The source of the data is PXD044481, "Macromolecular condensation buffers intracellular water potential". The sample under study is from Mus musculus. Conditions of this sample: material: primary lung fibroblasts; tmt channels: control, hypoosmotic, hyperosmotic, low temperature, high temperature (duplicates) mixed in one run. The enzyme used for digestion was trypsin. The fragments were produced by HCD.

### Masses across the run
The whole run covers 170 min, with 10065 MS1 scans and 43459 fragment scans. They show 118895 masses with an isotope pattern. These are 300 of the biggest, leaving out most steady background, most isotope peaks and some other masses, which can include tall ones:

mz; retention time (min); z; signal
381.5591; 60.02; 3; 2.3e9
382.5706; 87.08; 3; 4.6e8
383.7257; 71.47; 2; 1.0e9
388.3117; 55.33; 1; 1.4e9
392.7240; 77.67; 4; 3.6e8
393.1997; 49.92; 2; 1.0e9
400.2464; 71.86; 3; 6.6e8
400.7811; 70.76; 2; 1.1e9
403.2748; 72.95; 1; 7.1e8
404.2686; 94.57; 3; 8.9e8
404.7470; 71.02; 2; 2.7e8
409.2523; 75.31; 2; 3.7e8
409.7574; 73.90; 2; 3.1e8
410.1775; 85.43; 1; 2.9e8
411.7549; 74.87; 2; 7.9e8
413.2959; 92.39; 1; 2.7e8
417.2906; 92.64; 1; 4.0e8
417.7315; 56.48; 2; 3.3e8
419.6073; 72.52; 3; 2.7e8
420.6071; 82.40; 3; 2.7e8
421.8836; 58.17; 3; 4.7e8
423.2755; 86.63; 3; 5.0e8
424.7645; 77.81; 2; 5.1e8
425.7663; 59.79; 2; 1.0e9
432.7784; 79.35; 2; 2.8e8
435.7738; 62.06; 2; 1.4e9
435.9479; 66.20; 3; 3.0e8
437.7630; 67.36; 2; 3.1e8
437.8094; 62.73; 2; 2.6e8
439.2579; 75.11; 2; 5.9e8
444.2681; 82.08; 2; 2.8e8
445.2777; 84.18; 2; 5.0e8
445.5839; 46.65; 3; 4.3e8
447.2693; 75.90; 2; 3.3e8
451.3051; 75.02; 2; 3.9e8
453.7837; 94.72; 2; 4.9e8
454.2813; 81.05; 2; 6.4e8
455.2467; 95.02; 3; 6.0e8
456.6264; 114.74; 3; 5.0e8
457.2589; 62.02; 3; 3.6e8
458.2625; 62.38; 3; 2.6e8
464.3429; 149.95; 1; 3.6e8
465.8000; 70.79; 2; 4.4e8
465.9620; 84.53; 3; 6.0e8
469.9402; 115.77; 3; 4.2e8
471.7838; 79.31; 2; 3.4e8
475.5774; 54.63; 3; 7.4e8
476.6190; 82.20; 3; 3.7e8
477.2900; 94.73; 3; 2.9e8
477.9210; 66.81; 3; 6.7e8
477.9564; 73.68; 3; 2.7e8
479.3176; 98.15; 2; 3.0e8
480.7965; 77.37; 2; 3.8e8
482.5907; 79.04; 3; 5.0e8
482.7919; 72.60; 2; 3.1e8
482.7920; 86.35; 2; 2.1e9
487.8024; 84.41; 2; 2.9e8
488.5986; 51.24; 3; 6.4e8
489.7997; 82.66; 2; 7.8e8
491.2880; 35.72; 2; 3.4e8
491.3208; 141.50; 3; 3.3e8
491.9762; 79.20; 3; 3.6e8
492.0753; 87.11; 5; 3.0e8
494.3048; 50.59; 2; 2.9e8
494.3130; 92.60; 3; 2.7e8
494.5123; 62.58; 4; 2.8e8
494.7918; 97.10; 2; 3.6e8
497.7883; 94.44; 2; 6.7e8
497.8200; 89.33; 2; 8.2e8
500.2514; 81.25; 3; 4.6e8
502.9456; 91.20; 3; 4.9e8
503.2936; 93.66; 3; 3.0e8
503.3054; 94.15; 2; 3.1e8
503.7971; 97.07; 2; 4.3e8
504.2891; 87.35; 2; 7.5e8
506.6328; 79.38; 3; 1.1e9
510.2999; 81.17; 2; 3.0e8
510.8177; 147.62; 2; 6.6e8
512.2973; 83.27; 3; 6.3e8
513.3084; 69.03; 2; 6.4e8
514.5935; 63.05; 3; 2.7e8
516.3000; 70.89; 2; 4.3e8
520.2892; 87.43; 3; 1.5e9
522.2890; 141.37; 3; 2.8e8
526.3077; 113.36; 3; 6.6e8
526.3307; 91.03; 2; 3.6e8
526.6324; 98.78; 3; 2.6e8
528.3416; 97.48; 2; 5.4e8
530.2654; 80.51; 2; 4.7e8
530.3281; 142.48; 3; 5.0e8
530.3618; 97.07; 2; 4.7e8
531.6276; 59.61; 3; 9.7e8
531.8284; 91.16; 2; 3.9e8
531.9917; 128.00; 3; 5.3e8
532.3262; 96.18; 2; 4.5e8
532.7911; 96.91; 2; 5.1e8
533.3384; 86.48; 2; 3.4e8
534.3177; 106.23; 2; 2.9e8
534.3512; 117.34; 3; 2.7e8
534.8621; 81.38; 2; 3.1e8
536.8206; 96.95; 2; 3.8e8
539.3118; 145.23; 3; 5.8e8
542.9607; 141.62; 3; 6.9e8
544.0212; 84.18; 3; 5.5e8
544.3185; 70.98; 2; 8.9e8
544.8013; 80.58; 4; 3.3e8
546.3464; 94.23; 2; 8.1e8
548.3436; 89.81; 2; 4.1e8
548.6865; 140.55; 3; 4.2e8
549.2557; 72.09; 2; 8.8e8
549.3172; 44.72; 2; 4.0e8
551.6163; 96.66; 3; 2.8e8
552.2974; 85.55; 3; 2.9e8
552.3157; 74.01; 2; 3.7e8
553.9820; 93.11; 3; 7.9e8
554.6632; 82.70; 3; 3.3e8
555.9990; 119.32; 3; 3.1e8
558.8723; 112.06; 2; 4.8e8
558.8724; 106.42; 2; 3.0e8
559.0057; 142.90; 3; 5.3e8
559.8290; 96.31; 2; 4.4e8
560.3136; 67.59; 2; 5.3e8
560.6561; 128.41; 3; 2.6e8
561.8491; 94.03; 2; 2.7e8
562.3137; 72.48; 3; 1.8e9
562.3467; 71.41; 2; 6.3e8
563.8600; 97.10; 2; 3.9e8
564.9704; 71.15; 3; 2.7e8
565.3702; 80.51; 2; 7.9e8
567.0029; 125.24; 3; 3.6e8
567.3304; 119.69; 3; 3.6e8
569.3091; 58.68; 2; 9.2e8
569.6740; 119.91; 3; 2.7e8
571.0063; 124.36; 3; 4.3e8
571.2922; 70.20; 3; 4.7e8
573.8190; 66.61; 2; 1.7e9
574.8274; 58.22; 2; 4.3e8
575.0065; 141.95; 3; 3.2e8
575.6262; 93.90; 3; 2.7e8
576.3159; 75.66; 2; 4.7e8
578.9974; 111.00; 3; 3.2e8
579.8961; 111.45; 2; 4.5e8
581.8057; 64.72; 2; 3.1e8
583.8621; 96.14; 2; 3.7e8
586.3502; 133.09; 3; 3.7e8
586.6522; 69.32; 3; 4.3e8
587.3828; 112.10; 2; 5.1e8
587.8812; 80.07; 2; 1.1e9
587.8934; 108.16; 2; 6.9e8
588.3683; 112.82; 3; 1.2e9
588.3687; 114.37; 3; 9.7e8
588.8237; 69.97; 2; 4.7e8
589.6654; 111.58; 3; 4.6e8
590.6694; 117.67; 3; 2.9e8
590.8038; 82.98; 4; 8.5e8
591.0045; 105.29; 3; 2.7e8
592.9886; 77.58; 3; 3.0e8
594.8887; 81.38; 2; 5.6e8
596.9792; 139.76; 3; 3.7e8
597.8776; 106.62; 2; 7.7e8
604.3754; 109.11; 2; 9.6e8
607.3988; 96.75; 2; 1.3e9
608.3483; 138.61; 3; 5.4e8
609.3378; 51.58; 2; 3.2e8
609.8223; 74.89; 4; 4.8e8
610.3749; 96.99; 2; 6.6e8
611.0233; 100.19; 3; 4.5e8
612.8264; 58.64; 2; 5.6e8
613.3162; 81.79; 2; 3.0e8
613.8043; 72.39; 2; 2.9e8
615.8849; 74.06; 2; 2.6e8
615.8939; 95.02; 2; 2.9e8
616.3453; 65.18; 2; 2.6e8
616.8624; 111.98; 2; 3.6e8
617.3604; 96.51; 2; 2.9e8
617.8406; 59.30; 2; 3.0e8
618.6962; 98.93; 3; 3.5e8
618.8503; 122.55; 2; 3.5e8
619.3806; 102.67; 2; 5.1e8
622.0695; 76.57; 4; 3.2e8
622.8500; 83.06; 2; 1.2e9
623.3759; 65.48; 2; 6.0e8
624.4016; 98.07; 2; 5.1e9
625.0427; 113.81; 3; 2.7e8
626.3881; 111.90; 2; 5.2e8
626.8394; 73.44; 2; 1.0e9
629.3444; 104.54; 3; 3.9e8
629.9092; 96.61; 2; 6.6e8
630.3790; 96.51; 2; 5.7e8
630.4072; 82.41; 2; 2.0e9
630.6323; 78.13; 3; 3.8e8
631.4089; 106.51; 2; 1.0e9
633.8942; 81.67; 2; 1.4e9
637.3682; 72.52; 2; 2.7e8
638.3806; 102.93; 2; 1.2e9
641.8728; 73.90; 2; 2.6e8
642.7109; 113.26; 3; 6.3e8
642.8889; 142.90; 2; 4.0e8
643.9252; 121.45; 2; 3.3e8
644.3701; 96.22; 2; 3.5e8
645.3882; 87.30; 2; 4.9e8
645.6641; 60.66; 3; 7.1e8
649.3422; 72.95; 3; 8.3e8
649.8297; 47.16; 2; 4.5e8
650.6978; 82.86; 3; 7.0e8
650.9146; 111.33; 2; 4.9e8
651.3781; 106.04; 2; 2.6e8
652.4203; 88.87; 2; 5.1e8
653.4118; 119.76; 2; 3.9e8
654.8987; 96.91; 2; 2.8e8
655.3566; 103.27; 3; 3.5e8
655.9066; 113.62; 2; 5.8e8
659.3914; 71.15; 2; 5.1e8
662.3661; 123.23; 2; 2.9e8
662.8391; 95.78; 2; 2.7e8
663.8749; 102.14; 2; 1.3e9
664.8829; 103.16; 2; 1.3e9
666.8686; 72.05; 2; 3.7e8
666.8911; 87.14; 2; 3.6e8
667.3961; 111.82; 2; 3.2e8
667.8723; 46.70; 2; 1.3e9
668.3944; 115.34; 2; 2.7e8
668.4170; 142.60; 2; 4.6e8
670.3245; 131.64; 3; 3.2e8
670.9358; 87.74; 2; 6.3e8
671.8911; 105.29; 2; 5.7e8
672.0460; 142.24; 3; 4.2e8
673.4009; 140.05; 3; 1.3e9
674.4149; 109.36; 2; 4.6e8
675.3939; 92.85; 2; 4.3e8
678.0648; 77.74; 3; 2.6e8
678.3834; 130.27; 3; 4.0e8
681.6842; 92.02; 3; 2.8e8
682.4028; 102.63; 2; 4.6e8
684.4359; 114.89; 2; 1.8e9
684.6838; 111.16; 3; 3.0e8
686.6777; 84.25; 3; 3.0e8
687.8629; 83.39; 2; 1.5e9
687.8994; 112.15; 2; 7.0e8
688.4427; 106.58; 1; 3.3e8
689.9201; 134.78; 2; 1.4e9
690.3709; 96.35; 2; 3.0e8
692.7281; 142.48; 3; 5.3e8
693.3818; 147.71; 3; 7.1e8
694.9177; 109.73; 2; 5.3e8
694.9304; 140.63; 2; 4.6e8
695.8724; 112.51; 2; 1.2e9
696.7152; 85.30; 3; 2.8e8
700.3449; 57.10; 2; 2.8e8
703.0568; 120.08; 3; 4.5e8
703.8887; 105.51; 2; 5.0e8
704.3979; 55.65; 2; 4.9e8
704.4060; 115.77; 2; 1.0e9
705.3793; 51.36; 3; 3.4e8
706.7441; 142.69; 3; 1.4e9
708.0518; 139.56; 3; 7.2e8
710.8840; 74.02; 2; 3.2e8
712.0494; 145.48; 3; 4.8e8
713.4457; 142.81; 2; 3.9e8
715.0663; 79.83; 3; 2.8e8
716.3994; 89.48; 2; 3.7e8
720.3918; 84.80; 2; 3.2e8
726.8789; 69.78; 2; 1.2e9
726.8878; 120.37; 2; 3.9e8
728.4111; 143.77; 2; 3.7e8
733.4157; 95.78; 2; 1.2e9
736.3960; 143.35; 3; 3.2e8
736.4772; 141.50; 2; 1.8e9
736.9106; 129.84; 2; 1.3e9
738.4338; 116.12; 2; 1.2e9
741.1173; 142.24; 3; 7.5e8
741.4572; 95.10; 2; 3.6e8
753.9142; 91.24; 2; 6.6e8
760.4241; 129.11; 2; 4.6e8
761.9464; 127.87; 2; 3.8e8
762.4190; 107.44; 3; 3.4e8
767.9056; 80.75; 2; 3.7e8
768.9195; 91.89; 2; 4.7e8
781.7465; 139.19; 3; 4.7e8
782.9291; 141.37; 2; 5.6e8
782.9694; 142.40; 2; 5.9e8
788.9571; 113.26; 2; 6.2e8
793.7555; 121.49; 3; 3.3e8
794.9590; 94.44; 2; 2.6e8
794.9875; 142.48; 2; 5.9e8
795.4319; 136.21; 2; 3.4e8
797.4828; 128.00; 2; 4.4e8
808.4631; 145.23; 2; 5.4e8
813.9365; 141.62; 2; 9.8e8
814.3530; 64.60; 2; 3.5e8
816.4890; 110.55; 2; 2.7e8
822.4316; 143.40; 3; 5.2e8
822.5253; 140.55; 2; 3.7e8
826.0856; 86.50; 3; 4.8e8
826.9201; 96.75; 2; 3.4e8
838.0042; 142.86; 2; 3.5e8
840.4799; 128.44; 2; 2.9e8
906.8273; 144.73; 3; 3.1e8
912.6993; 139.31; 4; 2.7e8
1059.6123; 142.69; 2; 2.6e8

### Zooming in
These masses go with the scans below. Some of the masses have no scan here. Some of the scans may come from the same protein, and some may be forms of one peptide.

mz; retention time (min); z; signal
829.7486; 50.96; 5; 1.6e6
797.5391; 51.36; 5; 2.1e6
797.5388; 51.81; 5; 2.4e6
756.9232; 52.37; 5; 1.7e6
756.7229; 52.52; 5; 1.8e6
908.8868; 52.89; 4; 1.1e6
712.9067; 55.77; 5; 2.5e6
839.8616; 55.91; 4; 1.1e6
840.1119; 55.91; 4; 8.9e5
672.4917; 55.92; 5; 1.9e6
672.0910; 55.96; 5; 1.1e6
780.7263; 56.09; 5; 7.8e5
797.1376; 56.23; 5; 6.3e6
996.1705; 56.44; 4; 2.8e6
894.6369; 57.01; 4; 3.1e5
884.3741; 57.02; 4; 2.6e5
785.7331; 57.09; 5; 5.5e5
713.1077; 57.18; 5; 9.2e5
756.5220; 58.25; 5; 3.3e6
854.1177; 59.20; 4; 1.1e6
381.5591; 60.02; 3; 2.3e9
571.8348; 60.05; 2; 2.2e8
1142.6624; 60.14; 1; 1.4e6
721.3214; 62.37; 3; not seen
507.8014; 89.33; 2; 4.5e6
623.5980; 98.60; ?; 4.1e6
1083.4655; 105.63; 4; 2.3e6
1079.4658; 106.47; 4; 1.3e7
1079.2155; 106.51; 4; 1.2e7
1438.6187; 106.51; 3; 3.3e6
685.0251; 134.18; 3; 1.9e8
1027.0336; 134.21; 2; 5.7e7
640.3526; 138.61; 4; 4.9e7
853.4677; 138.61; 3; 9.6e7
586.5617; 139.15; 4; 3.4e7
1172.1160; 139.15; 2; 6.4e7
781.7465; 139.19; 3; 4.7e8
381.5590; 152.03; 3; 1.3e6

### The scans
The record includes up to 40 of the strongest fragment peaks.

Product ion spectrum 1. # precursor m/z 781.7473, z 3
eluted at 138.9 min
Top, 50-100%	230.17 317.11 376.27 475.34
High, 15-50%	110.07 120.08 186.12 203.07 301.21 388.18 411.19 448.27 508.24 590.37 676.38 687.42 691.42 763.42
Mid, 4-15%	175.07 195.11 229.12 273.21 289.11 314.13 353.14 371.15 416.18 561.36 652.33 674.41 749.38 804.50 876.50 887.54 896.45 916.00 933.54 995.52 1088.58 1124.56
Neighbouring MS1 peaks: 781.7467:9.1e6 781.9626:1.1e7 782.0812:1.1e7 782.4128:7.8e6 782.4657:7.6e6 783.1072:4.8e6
Peptide: SDNVPPPTDLQFVELTDVK[TMT6plex] - 0.99
Source protein: Fibronectin (Fn1, P11276)
Peak labels:
376.27 y_1
475.34 y_2
590.37 y_3
691.42 y_4
804.50 y_5
933.54 y_6
916.00 y_14²⁺
203.07 b_2
317.11 b_3
416.18 b_4
175.07 a_2
289.11 a_3
388.18 a_4
195.11 int(PP)
229.12 int(DL)
314.13 int(PTD)
411.19 int(PPTD)
508.24 int(PPPTD)
652.33 int(PPTDLQ)
120.08 immonium F
230.17 tag ion

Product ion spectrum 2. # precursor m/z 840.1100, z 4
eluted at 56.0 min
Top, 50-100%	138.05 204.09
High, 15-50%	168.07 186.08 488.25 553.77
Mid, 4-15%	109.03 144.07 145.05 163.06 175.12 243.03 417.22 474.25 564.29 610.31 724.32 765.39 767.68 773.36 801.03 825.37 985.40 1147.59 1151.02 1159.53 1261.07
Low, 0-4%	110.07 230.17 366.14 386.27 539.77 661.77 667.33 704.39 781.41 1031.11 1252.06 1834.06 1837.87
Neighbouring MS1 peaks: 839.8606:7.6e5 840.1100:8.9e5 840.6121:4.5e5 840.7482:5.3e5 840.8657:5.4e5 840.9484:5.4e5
Peptide: [TMT6plex]-RHEEGHMLNC[Carbamidomethyl]TC[Carbamidomethyl]FGQGR, glycosylated (about 1038 Da of glycan, composition uncertain), taking the precursor as the M+1 isotope peak - 0.90
Source protein: Fibronectin (Fn1, P11276)
Peak labels:
175.12 y_1
417.22 y_4
564.29 y_5
724.32 y_6
825.37 y_7
985.40 y_8
386.27 b_1
781.41 b_4
488.25 b_6²⁺
553.77 b_7²⁺
610.31 b_8²⁺
667.33 b_9²⁺
138.05 oxonium HexNAc fragment
144.07 oxonium HexNAc fragment
168.07 oxonium HexNAc-2H2O
186.08 oxonium HexNAc-H2O
204.09 oxonium HexNAc
366.14 oxonium HexHexNAc
773.36 Y0³⁺
1159.53 Y0²⁺
1261.07 Y1²⁺
110.07 immonium H
230.17 tag ion

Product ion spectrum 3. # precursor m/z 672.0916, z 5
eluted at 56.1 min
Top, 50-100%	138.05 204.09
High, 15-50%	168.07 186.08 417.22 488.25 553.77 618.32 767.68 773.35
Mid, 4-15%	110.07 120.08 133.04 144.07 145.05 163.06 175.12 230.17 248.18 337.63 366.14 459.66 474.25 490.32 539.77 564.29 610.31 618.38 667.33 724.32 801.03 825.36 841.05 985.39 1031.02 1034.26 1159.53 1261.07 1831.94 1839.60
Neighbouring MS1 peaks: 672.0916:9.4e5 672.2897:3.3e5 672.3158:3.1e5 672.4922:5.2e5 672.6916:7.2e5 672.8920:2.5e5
Peptide: [TMT6plex]-RHEEGHMLNC[Carbamidomethyl]TC[Carbamidomethyl]FGQGR, glycosylated (about 1038 Da of glycan, composition uncertain) - 0.90
Source protein: Fibronectin (Fn1, P11276)
Peak labels:
175.12 y_1
417.22 y_4
564.29 y_5
724.32 y_6
825.36 y_7
985.39 y_8
488.25 b_6²⁺
553.77 b_7²⁺
610.31 b_8²⁺
667.33 b_9²⁺
138.05 oxonium HexNAc fragment
144.07 oxonium HexNAc fragment
168.07 oxonium HexNAc-2H2O
186.08 oxonium HexNAc-H2O
204.09 oxonium HexNAc
366.14 oxonium HexHexNAc
773.35 Y0³⁺
841.05 Y1³⁺
1159.53 Y0²⁺
1261.07 Y1²⁺
110.07 immonium H
120.08 immonium F
133.04 immonium C(cam)
230.17 tag ion

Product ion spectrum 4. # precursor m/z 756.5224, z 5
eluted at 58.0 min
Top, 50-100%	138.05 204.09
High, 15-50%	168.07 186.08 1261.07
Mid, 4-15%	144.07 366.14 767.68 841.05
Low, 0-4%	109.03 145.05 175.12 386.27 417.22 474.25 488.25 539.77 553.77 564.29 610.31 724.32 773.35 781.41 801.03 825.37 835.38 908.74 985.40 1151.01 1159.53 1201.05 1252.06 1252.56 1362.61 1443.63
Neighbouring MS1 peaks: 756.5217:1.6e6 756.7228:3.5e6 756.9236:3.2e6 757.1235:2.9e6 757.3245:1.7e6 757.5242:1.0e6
Peptide: [TMT6plex]-RHEEGHMLN[Glycan:HexNAc4Hex4]C[Carbamidomethyl]TC[Carbamidomethyl]FGQGR - 0.90
Source protein: Fibronectin (Fn1, P11276)
Peak labels:
175.12 y_1
417.22 y_4
564.29 y_5
724.32 y_6
825.37 y_7
985.40 y_8
386.27 b_1
781.41 b_4
488.25 b_6²⁺
553.77 b_7²⁺
610.31 b_8²⁺
138.05 oxonium HexNAc fragment
144.07 oxonium HexNAc fragment
168.07 oxonium HexNAc-2H2O
186.08 oxonium HexNAc-H2O
204.09 oxonium HexNAc
366.14 oxonium HexHexNAc
773.35 Y0³⁺
841.05 Y1³⁺
908.74 Y2³⁺
1159.53 Y0²⁺
1261.07 Y1²⁺
1362.61 Y2²⁺
1443.63 Y3²⁺

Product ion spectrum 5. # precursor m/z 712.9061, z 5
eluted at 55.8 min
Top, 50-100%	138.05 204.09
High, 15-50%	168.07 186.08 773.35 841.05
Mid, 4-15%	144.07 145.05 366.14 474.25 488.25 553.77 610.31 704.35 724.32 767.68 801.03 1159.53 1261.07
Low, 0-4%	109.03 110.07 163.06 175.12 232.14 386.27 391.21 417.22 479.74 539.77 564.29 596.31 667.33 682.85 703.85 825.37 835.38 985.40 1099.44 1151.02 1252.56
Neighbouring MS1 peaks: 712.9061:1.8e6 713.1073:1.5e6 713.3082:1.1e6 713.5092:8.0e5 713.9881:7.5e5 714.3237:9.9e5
Peptide: [TMT6plex]-RHEEGHMLNC[Carbamidomethyl]TC[Carbamidomethyl]FGQGR with an N-glycan of about 1241 Da, composition not settled, taking the precursor as the M+1 isotope peak - 0.90
Source protein: Fibronectin (Fn1, P11276)
Peak labels:
175.12 y_1
232.14 y_2
417.22 y_4
564.29 y_5
724.32 y_6
825.37 y_7
985.40 y_8
1099.44 y_9
386.27 b_1
391.21 b_4²⁺
488.25 b_6²⁺
553.77 b_7²⁺
610.31 b_8²⁺
667.33 b_9²⁺
479.74 b_6-NH3²⁺
138.05 oxonium HexNAc fragment
144.07 oxonium HexNAc fragment
168.07 oxonium HexNAc-2H2O
186.08 oxonium HexNAc-H2O
204.09 oxonium HexNAc
366.14 oxonium HexHexNAc
773.35 Y0³⁺
841.05 Y1³⁺
1159.53 Y0²⁺
1261.07 Y1²⁺
110.07 immonium H

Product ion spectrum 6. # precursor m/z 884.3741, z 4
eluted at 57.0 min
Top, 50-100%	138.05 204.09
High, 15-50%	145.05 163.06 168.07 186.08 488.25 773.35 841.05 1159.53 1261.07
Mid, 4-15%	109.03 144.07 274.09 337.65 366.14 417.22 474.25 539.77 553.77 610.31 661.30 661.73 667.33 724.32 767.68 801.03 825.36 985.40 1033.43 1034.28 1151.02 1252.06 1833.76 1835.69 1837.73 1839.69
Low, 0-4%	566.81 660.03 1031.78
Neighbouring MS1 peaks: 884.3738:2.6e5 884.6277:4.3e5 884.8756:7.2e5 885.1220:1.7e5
Peptide: [TMT6plex]-RHEEGHMLN[Glycan:HexNAc2Hex5]C[Carbamidomethyl]TC[Carbamidomethyl]FGQGR - 0.90
Source protein: Fibronectin (Fn1, P11276)
Peak labels:
417.22 y_4
724.32 y_6
825.36 y_7
985.40 y_8
488.25 b_6²⁺
553.77 b_7²⁺
610.31 b_8²⁺
667.33 b_9²⁺
138.05 oxonium HexNAc fragment
144.07 oxonium HexNAc fragment
168.07 oxonium HexNAc-2H2O
186.08 oxonium HexNAc-H2O
204.09 oxonium HexNAc
366.14 oxonium HexHexNAc
773.35 Y0³⁺
841.05 Y1³⁺
1159.53 Y0²⁺
1261.07 Y1²⁺

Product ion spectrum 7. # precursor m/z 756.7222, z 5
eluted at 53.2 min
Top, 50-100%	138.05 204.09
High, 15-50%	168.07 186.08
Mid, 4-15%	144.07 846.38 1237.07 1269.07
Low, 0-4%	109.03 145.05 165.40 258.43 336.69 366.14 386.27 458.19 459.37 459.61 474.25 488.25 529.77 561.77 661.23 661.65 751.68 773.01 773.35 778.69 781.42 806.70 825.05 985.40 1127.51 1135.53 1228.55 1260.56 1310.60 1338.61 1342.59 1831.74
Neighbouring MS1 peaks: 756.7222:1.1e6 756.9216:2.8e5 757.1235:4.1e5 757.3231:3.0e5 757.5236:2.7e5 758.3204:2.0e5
Peptide: [TMT6plex]-RHEEGHM[Oxidation]LNC[Carbamidomethyl]TC[Carbamidomethyl]FGQGR with an N-glycan of about 1445 Da, composition not settled, taking the precursor as the M+1 isotope peak - 0.90
Source protein: Fibronectin (Fn1, P11276)
Peak labels:
985.40 y_8
386.27 b_1
781.42 b_4
488.25 b_6²⁺
561.77 b_7²⁺
138.05 oxonium HexNAc fragment
144.07 oxonium HexNAc fragment
168.07 oxonium HexNAc-2H2O
186.08 oxonium HexNAc-H2O
204.09 oxonium HexNAc
366.14 oxonium HexHexNAc
778.69 Y0³⁺
846.38 Y1³⁺
1269.07 Y1²⁺

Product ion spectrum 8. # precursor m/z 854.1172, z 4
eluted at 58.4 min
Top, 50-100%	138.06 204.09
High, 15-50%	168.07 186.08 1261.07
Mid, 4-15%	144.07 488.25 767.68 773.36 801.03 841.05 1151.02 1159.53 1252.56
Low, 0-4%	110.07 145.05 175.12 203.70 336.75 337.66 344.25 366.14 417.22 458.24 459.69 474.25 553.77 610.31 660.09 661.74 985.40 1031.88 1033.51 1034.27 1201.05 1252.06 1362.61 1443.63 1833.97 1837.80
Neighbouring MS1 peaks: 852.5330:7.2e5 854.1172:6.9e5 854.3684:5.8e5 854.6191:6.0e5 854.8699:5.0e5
Peptide: [TMT6plex]-RHEEGHMLN[Glycan:HexNAc3Hex3]C[Carbamidomethyl]TC[Carbamidomethyl]FGQGR - 0.90
Source protein: Fibronectin (Fn1, P11276)
Peak labels:
175.12 y_1
417.22 y_4
985.40 y_8
488.25 b_6²⁺
553.77 b_7²⁺
610.31 b_8²⁺
138.06 oxonium HexNAc fragment
144.07 oxonium HexNAc fragment
168.07 oxonium HexNAc-2H2O
186.08 oxonium HexNAc-H2O
204.09 oxonium HexNAc
366.14 oxonium HexHexNAc
773.36 Y0³⁺
841.05 Y1³⁺
1159.53 Y0²⁺
1261.07 Y1²⁺
1362.61 Y2²⁺
1443.63 Y3²⁺
110.07 immonium H

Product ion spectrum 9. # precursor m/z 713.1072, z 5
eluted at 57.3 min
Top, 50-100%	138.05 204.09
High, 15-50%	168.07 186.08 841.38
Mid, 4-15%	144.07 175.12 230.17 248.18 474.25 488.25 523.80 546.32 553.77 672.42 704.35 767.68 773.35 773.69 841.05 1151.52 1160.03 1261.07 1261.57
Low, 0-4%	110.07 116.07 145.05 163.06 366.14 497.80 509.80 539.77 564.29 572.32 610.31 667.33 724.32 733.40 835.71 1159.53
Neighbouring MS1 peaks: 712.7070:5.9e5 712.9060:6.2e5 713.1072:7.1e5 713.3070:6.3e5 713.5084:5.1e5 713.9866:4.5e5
Peptide: [TMT6plex]-RHEEGHMLNC[Carbamidomethyl]TC[Carbamidomethyl]FGQGR carrying about 1241 Da of N-glycan of unsettled composition, taking the precursor as the M+2 isotope peak - 0.90
Source protein: Fibronectin (Fn1, P11276)
Peak labels:
175.12 y_1
564.29 y_5
724.32 y_6
488.25 b_6²⁺
553.77 b_7²⁺
610.31 b_8²⁺
667.33 b_9²⁺
138.05 oxonium HexNAc fragment
144.07 oxonium HexNAc fragment
168.07 oxonium HexNAc-2H2O
186.08 oxonium HexNAc-H2O
204.09 oxonium HexNAc
366.14 oxonium HexHexNAc
773.35 Y0³⁺
841.05 Y1³⁺
1159.53 Y0²⁺
1261.07 Y1²⁺
110.07 immonium H
230.17 tag ion
773.69 Y0³⁺+i
841.38 Y1³⁺+i
1160.03 Y0²⁺+i
1261.57 Y1²⁺+i

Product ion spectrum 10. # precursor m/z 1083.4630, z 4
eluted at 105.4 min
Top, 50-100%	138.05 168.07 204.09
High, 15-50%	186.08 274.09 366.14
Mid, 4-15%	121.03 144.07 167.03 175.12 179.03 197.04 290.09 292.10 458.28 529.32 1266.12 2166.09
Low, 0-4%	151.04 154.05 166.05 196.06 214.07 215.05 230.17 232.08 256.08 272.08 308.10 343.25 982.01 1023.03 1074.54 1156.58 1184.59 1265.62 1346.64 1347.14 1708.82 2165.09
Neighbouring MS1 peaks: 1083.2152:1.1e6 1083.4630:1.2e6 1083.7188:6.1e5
Peptide: [TMT6plex]-LDAPTNLQFVNETDR carrying about 2368 Da of N-glycan of unsettled composition, taking the precursor as the M+1 isotope peak - 0.90
Source protein: Fibronectin (Fn1, P11276)
Peak labels:
175.12 y_1
343.25 b_1
458.28 b_2
529.32 b_3
138.05 oxonium HexNAc fragment
144.07 oxonium HexNAc fragment
168.07 oxonium HexNAc-2H2O
186.08 oxonium HexNAc-H2O
204.09 oxonium HexNAc
274.09 oxonium NeuAc-H2O
292.10 oxonium NeuAc
366.14 oxonium HexHexNAc
1184.59 Y2²⁺
1265.62 Y3²⁺
1346.64 Y4²⁺
2165.09 Y1
230.17 tag ion
1266.12 Y3²⁺+i
1347.14 Y4²⁺+i
2166.09 Y1+i

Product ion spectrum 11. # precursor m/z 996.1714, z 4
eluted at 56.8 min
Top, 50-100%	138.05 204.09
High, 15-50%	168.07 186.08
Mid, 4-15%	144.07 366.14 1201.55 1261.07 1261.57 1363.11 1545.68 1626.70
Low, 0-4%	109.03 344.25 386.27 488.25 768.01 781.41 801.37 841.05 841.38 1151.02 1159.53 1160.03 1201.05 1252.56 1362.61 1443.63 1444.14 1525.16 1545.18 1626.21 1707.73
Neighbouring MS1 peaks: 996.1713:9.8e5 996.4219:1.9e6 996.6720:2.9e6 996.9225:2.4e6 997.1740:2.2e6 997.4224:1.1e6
Peptide: no confident match

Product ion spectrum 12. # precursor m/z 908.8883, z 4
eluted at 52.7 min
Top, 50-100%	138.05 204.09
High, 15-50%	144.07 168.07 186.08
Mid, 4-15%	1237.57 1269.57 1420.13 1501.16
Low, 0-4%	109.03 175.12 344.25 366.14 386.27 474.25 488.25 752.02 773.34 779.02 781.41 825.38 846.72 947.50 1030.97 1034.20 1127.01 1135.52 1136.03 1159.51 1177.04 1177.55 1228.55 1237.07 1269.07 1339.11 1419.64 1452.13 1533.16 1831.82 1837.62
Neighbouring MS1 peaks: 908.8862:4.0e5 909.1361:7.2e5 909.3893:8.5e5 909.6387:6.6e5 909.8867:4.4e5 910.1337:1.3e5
Peptide: no confident match

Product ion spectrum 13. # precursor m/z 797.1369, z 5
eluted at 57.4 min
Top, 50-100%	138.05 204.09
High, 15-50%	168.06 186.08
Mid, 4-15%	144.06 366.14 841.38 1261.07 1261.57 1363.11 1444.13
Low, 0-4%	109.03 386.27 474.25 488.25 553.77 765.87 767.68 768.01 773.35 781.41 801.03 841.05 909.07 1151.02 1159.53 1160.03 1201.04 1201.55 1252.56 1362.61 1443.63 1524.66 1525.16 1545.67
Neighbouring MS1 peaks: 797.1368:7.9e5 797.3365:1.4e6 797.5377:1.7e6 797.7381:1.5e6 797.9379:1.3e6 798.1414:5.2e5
Peptide: [TMT6plex]-RHEEGHMLN[Glycan:HexNAc5Hex4]C[Carbamidomethyl]TC[Carbamidomethyl]FGQGR - 0.90
Source protein: Fibronectin (Fn1, P11276)
Peak labels:
386.27 b_1
781.41 b_4
488.25 b_6²⁺
553.77 b_7²⁺
138.05 oxonium HexNAc fragment
144.06 oxonium HexNAc fragment
168.06 oxonium HexNAc-2H2O
186.08 oxonium HexNAc-H2O
204.09 oxonium HexNAc
366.14 oxonium HexHexNAc
773.35 Y0³⁺
841.05 Y1³⁺
1159.53 Y0²⁺
1261.07 Y1²⁺
1362.61 Y2²⁺
1443.63 Y3²⁺
1524.66 Y4²⁺
841.38 Y1³⁺+i
1160.03 Y0²⁺+i
1261.57 Y1²⁺+i
1363.11 Y2²⁺+i
1444.13 Y3²⁺+i
1525.16 Y4²⁺+i

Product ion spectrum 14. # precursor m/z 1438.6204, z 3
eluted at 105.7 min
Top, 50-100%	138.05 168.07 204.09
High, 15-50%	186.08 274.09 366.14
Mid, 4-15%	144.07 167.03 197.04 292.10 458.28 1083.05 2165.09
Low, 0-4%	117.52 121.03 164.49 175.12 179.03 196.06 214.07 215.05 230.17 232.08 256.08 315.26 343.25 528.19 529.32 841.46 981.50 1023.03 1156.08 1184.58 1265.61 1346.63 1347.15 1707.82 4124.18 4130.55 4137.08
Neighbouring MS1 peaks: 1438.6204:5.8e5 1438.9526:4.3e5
Peptide: [TMT6plex]-LDAPTNLQFVN[Glycan:HexNAc4Hex5Fuc1NeuAc2]ETDR at M+1 - 0.90
Source protein: Fibronectin (Fn1, P11276)
Peak labels:
175.12 y_1
343.25 b_1
458.28 b_2
529.32 b_3
841.46 b_6
315.26 a_1
138.05 oxonium HexNAc fragment
144.07 oxonium HexNAc fragment
168.07 oxonium HexNAc-2H2O
186.08 oxonium HexNAc-H2O
204.09 oxonium HexNAc
274.09 oxonium NeuAc-H2O
292.10 oxonium NeuAc
366.14 oxonium HexHexNAc
528.19 oxonium Hex2HexNAc
981.50 Y0²⁺
1083.05 Y1²⁺
1156.08 Y1+Fuc²⁺
1184.58 Y2²⁺
1265.61 Y3²⁺
1346.63 Y4²⁺
2165.09 Y1
230.17 tag ion

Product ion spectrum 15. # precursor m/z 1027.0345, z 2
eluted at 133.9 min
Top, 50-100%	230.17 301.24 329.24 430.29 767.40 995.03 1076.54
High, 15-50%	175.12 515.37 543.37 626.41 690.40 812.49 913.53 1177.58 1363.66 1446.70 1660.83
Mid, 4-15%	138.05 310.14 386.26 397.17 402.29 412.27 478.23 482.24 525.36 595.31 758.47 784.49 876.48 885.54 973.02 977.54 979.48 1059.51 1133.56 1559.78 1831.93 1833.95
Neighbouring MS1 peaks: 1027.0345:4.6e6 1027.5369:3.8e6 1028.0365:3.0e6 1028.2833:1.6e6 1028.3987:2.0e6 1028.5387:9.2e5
Peptide: [TMT6plex]-VTIM[Oxidation]WTPPDSVVSGYR - 0.99
Source protein: Fibronectin (Fn1, P11276)
Peak labels:
175.12 y_1
482.24 y_4
767.40 y_7
979.48 y_9
1076.54 y_10
1177.58 y_11
1363.66 y_12
329.24 b_1
430.29 b_2
543.37 b_3
690.40 b_4
876.48 b_5
1059.51 y_10-NH3
1446.70 y_13-CH4SO
1559.78 y_14-CH4SO
1660.83 y_15-CH4SO
412.27 b_2-H2O
525.36 b_3-H2O
626.41 b_4-CH4SO
812.49 b_5-CH4SO
913.53 b_6-CH4SO
301.24 a_1
402.29 a_2
515.37 a_3
995.03 precursor-CH4SO²⁺
310.14 int(PPD)
397.17 int(PPDS)
595.31 int(PPDSVV)
230.17 tag ion

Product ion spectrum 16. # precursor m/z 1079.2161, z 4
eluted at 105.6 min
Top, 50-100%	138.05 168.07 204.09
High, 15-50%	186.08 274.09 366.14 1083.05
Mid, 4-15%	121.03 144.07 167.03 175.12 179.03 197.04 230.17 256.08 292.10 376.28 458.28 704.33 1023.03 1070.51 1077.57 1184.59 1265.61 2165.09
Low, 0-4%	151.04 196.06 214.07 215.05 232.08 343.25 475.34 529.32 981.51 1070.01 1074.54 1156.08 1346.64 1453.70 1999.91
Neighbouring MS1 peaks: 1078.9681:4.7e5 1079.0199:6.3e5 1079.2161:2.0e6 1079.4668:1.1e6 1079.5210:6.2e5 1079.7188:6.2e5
Peptide: [TMT6plex]-LDAPTNLQFVN[Glycan:HexNAc4Hex5Fuc1NeuAc2]ETDR at M+1 - 0.90
Source protein: Fibronectin (Fn1, P11276)
Peak labels:
175.12 y_1
343.25 b_1
458.28 b_2
529.32 b_3
138.05 oxonium HexNAc fragment
144.07 oxonium HexNAc fragment
168.07 oxonium HexNAc-2H2O
186.08 oxonium HexNAc-H2O
204.09 oxonium HexNAc
274.09 oxonium NeuAc-H2O
292.10 oxonium NeuAc
366.14 oxonium HexHexNAc
981.51 Y0²⁺
1083.05 Y1²⁺
1156.08 Y1+Fuc²⁺
1184.59 Y2²⁺
1265.61 Y3²⁺
1346.64 Y4²⁺
2165.09 Y1
230.17 tag ion

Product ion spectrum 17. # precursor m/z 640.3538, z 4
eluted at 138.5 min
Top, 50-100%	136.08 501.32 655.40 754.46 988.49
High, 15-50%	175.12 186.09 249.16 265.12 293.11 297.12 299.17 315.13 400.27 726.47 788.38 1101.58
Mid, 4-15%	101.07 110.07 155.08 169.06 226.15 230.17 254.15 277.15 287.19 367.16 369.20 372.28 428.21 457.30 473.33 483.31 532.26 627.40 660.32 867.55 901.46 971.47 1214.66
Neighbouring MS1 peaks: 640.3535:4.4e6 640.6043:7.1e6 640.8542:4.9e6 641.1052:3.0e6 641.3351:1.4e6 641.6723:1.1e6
Peptide: [TMT6plex]-GLTPGVIYEGQLISIQQYGHR - 0.99
Source protein: Fibronectin (Fn1, P11276)
Peak labels:
175.12 y_1
369.20 y_3
532.26 y_4
660.32 y_5
788.38 y_6
901.46 y_7
988.49 y_8
1101.58 y_9
1214.66 y_10
287.19 b_1
400.27 b_2
501.32 b_3
655.40 b_5
754.46 b_6
867.55 b_7
971.47 y_8-NH3
483.31 b_3-H2O
372.28 a_2
473.33 a_3
627.40 a_5
726.47 a_6
155.08 int(PG)
186.09 int(GQ)
249.16 int(IY-CO)
254.15 int(PGV)
265.12 int(YE-CO)
277.15 int(IY)
293.11 int(YE)
297.12 int(EGQ-H2O)
299.17 int(GQL)
315.13 int(EGQ)
428.21 int(EGQL)
101.07 immonium Q
110.07 immonium H
136.08 immonium Y
230.17 tag ion

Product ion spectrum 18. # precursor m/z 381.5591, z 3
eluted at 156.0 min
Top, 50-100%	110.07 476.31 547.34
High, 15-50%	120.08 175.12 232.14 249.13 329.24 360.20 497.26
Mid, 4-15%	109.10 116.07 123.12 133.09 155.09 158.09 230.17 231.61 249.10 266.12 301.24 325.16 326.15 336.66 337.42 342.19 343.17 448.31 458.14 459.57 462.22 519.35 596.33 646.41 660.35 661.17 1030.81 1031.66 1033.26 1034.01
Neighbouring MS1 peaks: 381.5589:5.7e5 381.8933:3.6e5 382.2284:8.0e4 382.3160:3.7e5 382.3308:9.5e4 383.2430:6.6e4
Peptide: [TMT6plex]-VFAVHQGR - 0.99
Source protein: Fibronectin (Fn1, P11276)
Peak labels:
175.12 y_1
232.14 y_2
360.20 y_3
497.26 y_4
249.13 y_4²⁺
596.33 y_5
329.24 b_1
476.31 b_2
547.34 b_3
646.41 b_4
158.09 y_1-NH3
342.19 y_3-H2O
343.17 y_3-NH3
301.24 a_1
448.31 a_2
519.35 a_3
266.12 int(HQ)
110.07 immonium H
120.08 immonium F
230.17 tag ion

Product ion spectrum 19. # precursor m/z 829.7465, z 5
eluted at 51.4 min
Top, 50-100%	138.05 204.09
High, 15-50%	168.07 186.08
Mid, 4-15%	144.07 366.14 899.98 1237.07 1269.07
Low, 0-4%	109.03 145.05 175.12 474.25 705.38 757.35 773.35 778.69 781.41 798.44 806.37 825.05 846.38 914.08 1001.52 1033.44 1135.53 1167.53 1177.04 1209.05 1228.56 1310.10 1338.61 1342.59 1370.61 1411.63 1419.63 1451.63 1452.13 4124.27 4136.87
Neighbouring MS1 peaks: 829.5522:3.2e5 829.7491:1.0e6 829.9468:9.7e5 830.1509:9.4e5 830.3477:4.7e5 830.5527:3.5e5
Peptide: none found

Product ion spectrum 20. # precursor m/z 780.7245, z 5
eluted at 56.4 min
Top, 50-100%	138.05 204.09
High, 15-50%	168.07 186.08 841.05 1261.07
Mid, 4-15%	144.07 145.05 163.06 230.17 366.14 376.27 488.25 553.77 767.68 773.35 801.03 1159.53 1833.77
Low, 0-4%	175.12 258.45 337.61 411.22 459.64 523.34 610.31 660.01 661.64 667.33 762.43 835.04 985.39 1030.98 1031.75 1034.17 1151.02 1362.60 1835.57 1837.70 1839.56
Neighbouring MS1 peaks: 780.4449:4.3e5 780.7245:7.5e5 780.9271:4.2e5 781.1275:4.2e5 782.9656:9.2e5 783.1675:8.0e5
Peptide: [TMT6plex]-RHEEGHMLN[Glycan:HexNAc3Hex6]C[Carbamidomethyl]TC[Carbamidomethyl]FGQGR - 0.90
Source protein: Fibronectin (Fn1, P11276)
Peak labels:
175.12 y_1
985.39 y_8
488.25 b_6²⁺
553.77 b_7²⁺
610.31 b_8²⁺
667.33 b_9²⁺
138.05 oxonium HexNAc fragment
144.07 oxonium HexNAc fragment
168.07 oxonium HexNAc-2H2O
186.08 oxonium HexNAc-H2O
204.09 oxonium HexNAc
366.14 oxonium HexHexNAc
773.35 Y0³⁺
841.05 Y1³⁺
1159.53 Y0²⁺
1261.07 Y1²⁺
1362.60 Y2²⁺
230.17 tag ion

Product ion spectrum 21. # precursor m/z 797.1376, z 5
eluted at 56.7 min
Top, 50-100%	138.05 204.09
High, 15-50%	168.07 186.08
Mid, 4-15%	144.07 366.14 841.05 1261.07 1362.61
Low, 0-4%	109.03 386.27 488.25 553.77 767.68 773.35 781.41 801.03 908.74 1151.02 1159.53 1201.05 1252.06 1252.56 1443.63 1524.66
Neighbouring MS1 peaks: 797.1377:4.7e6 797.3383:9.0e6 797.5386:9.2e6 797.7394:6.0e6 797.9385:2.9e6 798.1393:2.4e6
Peptide: [TMT6plex]-RHEEGHMLN[Glycan:HexNAc5Hex4]C[Carbamidomethyl]TC[Carbamidomethyl]FGQGR - 0.90
Source protein: Fibronectin (Fn1, P11276)
Peak labels:
386.27 b_1
781.41 b_4
488.25 b_6²⁺
553.77 b_7²⁺
138.05 oxonium HexNAc fragment
144.07 oxonium HexNAc fragment
168.07 oxonium HexNAc-2H2O
186.08 oxonium HexNAc-H2O
204.09 oxonium HexNAc
366.14 oxonium HexHexNAc
773.35 Y0³⁺
841.05 Y1³⁺
908.74 Y2³⁺
1159.53 Y0²⁺
1261.07 Y1²⁺
1362.61 Y2²⁺
1443.63 Y3²⁺
1524.66 Y4²⁺

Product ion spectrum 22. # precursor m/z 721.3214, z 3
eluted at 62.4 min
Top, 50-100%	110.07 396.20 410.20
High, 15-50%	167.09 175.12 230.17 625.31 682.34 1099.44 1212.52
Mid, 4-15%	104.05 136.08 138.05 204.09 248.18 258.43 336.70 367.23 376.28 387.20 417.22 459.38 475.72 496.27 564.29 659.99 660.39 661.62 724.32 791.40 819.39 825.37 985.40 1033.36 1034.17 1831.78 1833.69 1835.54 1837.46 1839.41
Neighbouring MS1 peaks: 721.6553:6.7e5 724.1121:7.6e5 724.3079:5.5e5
Peptide: [TMT6plex]-HEEGHMLNC[Carbamidomethyl]TC[Carbamidomethyl]FGQGR - 0.99
Source protein: Fibronectin (Fn1, P11276)
Peak labels:
175.12 y_1
417.22 y_4
564.29 y_5
724.32 y_6
825.37 y_7
985.40 y_8
1099.44 y_9
1212.52 y_10
367.23 b_1
496.27 b_2
625.31 b_3
682.34 b_4
819.39 b_5
410.20 b_5²⁺
475.72 b_6²⁺
791.40 a_5
104.05 immonium M
110.07 immonium H
230.17 tag ion

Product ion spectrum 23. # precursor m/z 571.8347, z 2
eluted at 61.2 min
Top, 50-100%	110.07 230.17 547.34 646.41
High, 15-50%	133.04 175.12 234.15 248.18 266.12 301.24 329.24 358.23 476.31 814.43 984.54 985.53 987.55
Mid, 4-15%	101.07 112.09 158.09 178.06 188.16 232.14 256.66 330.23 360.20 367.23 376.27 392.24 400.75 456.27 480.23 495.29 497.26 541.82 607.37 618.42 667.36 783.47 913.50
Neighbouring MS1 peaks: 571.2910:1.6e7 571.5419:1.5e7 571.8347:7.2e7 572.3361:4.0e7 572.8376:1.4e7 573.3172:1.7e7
The same neutral mass as scan 18, in a different charge state, but 95 min earlier. Shared peaks include that scan's b_1, b_2, b_3, b_4, y_1, y_2, y_3 and y_4.
Peptide: [TMT6plex]-VFAVHQGR - 0.99
Source protein: Fibronectin (Fn1, P11276)
Peak labels:
175.12 y_1
232.14 y_2
360.20 y_3
497.26 y_4
667.36 y_6
814.43 y_7
329.24 b_1
476.31 b_2
547.34 b_3
646.41 b_4
783.47 b_5
392.24 b_5²⁺
456.27 b_6²⁺
158.09 y_1-NH3
480.23 y_4-NH3
301.24 a_1
618.42 a_4
266.12 int(HQ)
101.07 immonium Q
110.07 immonium H
112.09 immonium R-NH3
230.17 tag ion

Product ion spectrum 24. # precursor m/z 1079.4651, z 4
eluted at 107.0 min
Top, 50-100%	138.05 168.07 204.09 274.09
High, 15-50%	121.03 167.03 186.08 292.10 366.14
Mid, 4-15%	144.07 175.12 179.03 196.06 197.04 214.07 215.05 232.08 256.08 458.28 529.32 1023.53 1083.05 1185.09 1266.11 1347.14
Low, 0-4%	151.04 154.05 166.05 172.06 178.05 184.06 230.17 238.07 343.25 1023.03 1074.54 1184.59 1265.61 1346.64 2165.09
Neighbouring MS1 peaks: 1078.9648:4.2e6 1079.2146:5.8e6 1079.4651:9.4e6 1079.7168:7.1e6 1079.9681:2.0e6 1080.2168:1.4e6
Peptide: [TMT6plex]-LDAPTNLQFVN[Glycan:HexNAc4Hex5Fuc1NeuAc2]ETDR at M+2 - 0.90
Source protein: Fibronectin (Fn1, P11276)
Peak labels:
175.12 y_1
343.25 b_1
458.28 b_2
529.32 b_3
138.05 oxonium HexNAc fragment
144.07 oxonium HexNAc fragment
168.07 oxonium HexNAc-2H2O
186.08 oxonium HexNAc-H2O
204.09 oxonium HexNAc
274.09 oxonium NeuAc-H2O
292.10 oxonium NeuAc
366.14 oxonium HexHexNAc
1083.05 Y1²⁺
1184.59 Y2²⁺
1265.61 Y3²⁺
1346.64 Y4²⁺
2165.09 Y1
230.17 tag ion
1185.09 Y2²⁺+i
1266.11 Y3²⁺+i
1347.14 Y4²⁺+i

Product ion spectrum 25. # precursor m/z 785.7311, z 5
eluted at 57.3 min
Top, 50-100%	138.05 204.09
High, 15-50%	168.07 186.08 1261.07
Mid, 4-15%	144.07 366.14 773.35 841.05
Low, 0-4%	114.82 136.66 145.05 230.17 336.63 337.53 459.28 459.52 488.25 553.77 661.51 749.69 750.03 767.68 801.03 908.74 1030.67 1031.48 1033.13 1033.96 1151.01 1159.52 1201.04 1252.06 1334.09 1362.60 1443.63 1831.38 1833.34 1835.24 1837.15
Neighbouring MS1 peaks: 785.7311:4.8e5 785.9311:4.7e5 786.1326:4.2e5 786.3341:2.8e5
Peptide: unassigned

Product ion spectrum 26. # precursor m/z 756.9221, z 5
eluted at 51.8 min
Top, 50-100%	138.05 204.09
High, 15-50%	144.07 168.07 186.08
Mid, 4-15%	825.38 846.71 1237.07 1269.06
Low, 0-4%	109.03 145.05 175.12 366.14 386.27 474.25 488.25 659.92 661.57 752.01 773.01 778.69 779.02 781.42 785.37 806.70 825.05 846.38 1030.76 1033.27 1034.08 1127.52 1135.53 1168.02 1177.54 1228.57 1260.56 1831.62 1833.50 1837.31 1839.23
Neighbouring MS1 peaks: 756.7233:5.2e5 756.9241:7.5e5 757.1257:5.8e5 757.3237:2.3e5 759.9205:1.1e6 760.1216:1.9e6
Peptide: [TMT6plex]-RHEEGHM[Oxidation]LNC[Carbamidomethyl]TC[Carbamidomethyl]FGQGR with an N-glycan of about 1445 Da, composition not settled, taking the precursor as the M+2 isotope peak - 0.90
Source protein: Fibronectin (Fn1, P11276)
Peak labels:
175.12 y_1
386.27 b_1
781.42 b_4
488.25 b_6²⁺
138.05 oxonium HexNAc fragment
144.07 oxonium HexNAc fragment
168.07 oxonium HexNAc-2H2O
186.08 oxonium HexNAc-H2O
204.09 oxonium HexNAc
366.14 oxonium HexHexNAc
778.69 Y0³⁺
846.38 Y1³⁺
1269.06 Y1²⁺
779.02 Y0³⁺+i

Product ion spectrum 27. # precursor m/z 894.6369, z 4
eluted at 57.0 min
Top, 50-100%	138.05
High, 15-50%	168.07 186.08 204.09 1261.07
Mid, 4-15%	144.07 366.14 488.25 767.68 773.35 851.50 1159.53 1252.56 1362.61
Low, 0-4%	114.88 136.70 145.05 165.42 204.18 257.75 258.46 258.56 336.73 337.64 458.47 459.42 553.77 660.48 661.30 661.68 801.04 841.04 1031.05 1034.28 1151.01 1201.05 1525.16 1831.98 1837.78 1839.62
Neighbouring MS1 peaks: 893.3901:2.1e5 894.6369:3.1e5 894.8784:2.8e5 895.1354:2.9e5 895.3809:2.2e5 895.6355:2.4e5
Peptide: none found

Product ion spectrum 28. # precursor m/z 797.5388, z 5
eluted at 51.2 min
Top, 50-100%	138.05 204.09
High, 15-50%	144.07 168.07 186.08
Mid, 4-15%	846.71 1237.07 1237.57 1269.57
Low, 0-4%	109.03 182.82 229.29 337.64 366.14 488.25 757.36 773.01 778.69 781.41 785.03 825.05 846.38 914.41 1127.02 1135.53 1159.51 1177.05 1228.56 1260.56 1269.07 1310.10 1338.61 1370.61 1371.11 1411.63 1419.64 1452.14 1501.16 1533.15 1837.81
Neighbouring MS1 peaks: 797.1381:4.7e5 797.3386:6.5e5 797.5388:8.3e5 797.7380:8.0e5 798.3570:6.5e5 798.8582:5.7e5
Peptide: unassigned

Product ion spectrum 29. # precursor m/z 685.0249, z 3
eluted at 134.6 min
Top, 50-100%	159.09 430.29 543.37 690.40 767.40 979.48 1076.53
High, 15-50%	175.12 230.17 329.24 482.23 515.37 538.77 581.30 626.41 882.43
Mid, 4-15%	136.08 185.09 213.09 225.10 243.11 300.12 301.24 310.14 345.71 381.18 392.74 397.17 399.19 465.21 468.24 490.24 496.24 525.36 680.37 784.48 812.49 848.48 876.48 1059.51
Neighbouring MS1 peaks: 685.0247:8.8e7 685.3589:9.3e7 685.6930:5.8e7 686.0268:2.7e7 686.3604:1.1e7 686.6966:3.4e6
Same neutral mass as scan 15, in a different charge state. Shared peaks include that scan's b_3, b_4, b_5, y_1, y_4, y_7, y_9 and y_10.
Peptide: [TMT6plex]-VTIM[Oxidation]WTPPDSVVSGYR - 0.99
Source protein: Fibronectin (Fn1, P11276)
Peak labels:
175.12 y_1
482.23 y_4
581.30 y_5
680.37 y_6
767.40 y_7
882.43 y_8
979.48 y_9
490.24 y_9²⁺
1076.53 y_10
538.77 y_10²⁺
329.24 b_1
430.29 b_2
543.37 b_3
690.40 b_4
876.48 b_5
465.21 y_4-NH3
1059.51 y_10-NH3
525.36 b_3-H2O
626.41 b_4-CH4SO
812.49 b_5-CH4SO
301.24 a_1
515.37 a_3
185.09 int(PD-CO)
213.09 int(PD)
300.12 int(PDS)
310.14 int(PPD)
397.17 int(PPDS)
399.19 int(PDSV)
496.24 int(PPDSV)
136.08 immonium Y
159.09 immonium W
230.17 tag ion

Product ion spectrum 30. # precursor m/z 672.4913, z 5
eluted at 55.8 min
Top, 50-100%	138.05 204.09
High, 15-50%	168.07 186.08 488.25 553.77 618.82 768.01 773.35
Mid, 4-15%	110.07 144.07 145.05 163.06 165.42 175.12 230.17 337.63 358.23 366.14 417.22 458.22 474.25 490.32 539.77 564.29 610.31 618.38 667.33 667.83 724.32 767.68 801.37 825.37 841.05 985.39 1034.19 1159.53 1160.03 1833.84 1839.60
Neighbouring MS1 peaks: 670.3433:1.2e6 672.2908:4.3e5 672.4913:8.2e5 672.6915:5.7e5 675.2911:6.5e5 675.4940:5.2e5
Peptide: [TMT6plex]-RHEEGHMLNC[Carbamidomethyl]TC[Carbamidomethyl]FGQGR with an N-glycan of about 1038 Da, composition not settled, taking the precursor as the M+2 isotope peak - 0.90
Source protein: Fibronectin (Fn1, P11276)
Peak labels:
175.12 y_1
417.22 y_4
564.29 y_5
724.32 y_6
825.37 y_7
985.39 y_8
488.25 b_6²⁺
553.77 b_7²⁺
610.31 b_8²⁺
667.33 b_9²⁺
138.05 oxonium HexNAc fragment
144.07 oxonium HexNAc fragment
168.07 oxonium HexNAc-2H2O
186.08 oxonium HexNAc-H2O
204.09 oxonium HexNAc
366.14 oxonium HexHexNAc
773.35 Y0³⁺
841.05 Y1³⁺
1159.53 Y0²⁺
110.07 immonium H
230.17 tag ion
667.83 b_9²⁺+i
1160.03 Y0²⁺+i

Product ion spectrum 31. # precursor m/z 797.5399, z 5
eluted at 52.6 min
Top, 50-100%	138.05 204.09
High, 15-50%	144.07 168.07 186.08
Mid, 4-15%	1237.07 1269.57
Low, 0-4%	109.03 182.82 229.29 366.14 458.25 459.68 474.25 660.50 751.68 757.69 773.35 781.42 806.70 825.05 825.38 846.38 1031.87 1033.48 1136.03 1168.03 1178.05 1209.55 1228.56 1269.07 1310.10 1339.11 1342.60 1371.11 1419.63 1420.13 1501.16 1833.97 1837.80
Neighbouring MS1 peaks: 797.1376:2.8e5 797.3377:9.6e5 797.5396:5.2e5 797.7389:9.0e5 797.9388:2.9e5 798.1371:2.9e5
Peptide: no reliable match

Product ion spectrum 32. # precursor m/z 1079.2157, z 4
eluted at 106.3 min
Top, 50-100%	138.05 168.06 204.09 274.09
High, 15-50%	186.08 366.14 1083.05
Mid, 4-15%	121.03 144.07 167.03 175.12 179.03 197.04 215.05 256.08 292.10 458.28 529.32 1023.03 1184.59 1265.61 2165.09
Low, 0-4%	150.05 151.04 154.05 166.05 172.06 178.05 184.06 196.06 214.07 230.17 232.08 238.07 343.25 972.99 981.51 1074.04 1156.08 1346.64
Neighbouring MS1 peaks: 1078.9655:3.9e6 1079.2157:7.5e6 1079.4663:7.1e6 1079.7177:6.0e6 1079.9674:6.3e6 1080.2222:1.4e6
Peptide: [TMT6plex]-LDAPTNLQFVN[Glycan:HexNAc4Hex5Fuc1NeuAc2]ETDR at M+1 - 0.90
Source protein: Fibronectin (Fn1, P11276)
Peak labels:
175.12 y_1
343.25 b_1
458.28 b_2
529.32 b_3
138.05 oxonium HexNAc fragment
144.07 oxonium HexNAc fragment
168.06 oxonium HexNAc-2H2O
186.08 oxonium HexNAc-H2O
204.09 oxonium HexNAc
274.09 oxonium NeuAc-H2O
292.10 oxonium NeuAc
366.14 oxonium HexHexNAc
981.51 Y0²⁺
1083.05 Y1²⁺
1156.08 Y1+Fuc²⁺
1184.59 Y2²⁺
1265.61 Y3²⁺
1346.64 Y4²⁺
2165.09 Y1
230.17 tag ion

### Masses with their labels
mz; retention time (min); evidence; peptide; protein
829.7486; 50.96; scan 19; unknown; -
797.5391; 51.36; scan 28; unknown; -
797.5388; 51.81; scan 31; unknown; -
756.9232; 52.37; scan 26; [TMT6plex]-RHEEGHM[Oxidation]LNC[Carbamidomethyl]TC[Carbamidomethyl]FGQGR plus an N-glycan near 1445 Da; its composition is open, taking the precursor as the M+2 isotope peak; Fn1
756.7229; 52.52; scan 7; [TMT6plex]-RHEEGHM[Oxidation]LNC[Carbamidomethyl]TC[Carbamidomethyl]FGQGR carrying about 1445 Da of N-glycan of unsettled composition, taking the precursor as the M+1 isotope peak; Fn1
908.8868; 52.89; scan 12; unknown; -
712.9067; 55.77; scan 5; [TMT6plex]-RHEEGHMLNC[Carbamidomethyl]TC[Carbamidomethyl]FGQGR plus an N-glycan near 1241 Da; its composition is open, taking the precursor as the M+1 isotope peak; Fn1
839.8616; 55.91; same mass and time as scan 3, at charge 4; [TMT6plex]-RHEEGHMLNC[Carbamidomethyl]TC[Carbamidomethyl]FGQGR, glycosylated (about 1038 Da of glycan, composition uncertain); Fn1
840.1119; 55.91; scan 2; [TMT6plex]-RHEEGHMLNC[Carbamidomethyl]TC[Carbamidomethyl]FGQGR plus an N-glycan near 1038 Da; its composition is open, taking the precursor as the M+1 isotope peak; Fn1
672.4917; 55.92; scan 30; [TMT6plex]-RHEEGHMLNC[Carbamidomethyl]TC[Carbamidomethyl]FGQGR with an N-glycan of about 1038 Da, composition not settled, taking the precursor as the M+2 isotope peak; Fn1
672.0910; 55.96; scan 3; [TMT6plex]-RHEEGHMLNC[Carbamidomethyl]TC[Carbamidomethyl]FGQGR plus an N-glycan near 1038 Da; its composition is open; Fn1
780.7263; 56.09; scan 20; [TMT6plex]-RHEEGHMLN[Glycan:HexNAc3Hex6]C[Carbamidomethyl]TC[Carbamidomethyl]FGQGR; Fn1
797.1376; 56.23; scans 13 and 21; [TMT6plex]-RHEEGHMLN[Glycan:HexNAc5Hex4]C[Carbamidomethyl]TC[Carbamidomethyl]FGQGR; Fn1
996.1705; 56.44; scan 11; unknown; -
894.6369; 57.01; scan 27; unknown; -
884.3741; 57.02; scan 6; [TMT6plex]-RHEEGHMLN[Glycan:HexNAc2Hex5]C[Carbamidomethyl]TC[Carbamidomethyl]FGQGR; Fn1
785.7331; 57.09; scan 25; unknown; -
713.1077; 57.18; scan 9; [TMT6plex]-RHEEGHMLNC[Carbamidomethyl]TC[Carbamidomethyl]FGQGR carrying about 1241 Da of N-glycan of unsettled composition, taking the precursor as the M+2 isotope peak; Fn1
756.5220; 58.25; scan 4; [TMT6plex]-RHEEGHMLN[Glycan:HexNAc4Hex4]C[Carbamidomethyl]TC[Carbamidomethyl]FGQGR; Fn1
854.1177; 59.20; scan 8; [TMT6plex]-RHEEGHMLN[Glycan:HexNAc3Hex3]C[Carbamidomethyl]TC[Carbamidomethyl]FGQGR; Fn1
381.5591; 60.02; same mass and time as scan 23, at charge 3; [TMT6plex]-VFAVHQGR; Fn1
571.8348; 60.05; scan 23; [TMT6plex]-VFAVHQGR; Fn1
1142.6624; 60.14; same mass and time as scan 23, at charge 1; [TMT6plex]-VFAVHQGR; Fn1
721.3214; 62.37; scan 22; [TMT6plex]-HEEGHMLNC[Carbamidomethyl]TC[Carbamidomethyl]FGQGR; Fn1
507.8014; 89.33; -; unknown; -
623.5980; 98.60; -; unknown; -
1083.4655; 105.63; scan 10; [TMT6plex]-LDAPTNLQFVNETDR, glycosylated (about 2368 Da of glycan, composition uncertain), taking the precursor as the M+1 isotope peak; Fn1
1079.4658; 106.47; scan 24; [TMT6plex]-LDAPTNLQFVN[Glycan:HexNAc4Hex5Fuc1NeuAc2]ETDR at M+2; Fn1
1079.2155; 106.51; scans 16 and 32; [TMT6plex]-LDAPTNLQFVN[Glycan:HexNAc4Hex5Fuc1NeuAc2]ETDR at M+1; Fn1
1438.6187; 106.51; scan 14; [TMT6plex]-LDAPTNLQFVN[Glycan:HexNAc4Hex5Fuc1NeuAc2]ETDR at M+1; Fn1
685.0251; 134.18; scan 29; [TMT6plex]-VTIM[Oxidation]WTPPDSVVSGYR; Fn1
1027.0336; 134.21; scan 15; [TMT6plex]-VTIM[Oxidation]WTPPDSVVSGYR; Fn1
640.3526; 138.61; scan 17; [TMT6plex]-GLTPGVIYEGQLISIQQYGHR; Fn1
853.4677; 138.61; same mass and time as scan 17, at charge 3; [TMT6plex]-GLTPGVIYEGQLISIQQYGHR; Fn1
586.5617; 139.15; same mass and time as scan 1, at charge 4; SDNVPPPTDLQFVELTDVK[TMT6plex]; Fn1
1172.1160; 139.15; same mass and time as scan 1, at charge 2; SDNVPPPTDLQFVELTDVK[TMT6plex]; Fn1
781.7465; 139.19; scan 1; SDNVPPPTDLQFVELTDVK[TMT6plex]; Fn1
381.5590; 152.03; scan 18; [TMT6plex]-VFAVHQGR; Fn1

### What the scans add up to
- Scans 1, 2, 3, 4, 5, 6, 7, 8, 9, 10, 13, 14, 15, 16, 17, 18, 20, 21, 22, 23, 24, 26, 29, 30 and 32: 7 peptides of Fibronectin (Fn1, P11276). These scans cover residues 534-550, 670-690, 903-937, 976-983 and 996-1010 of its 2477 residues.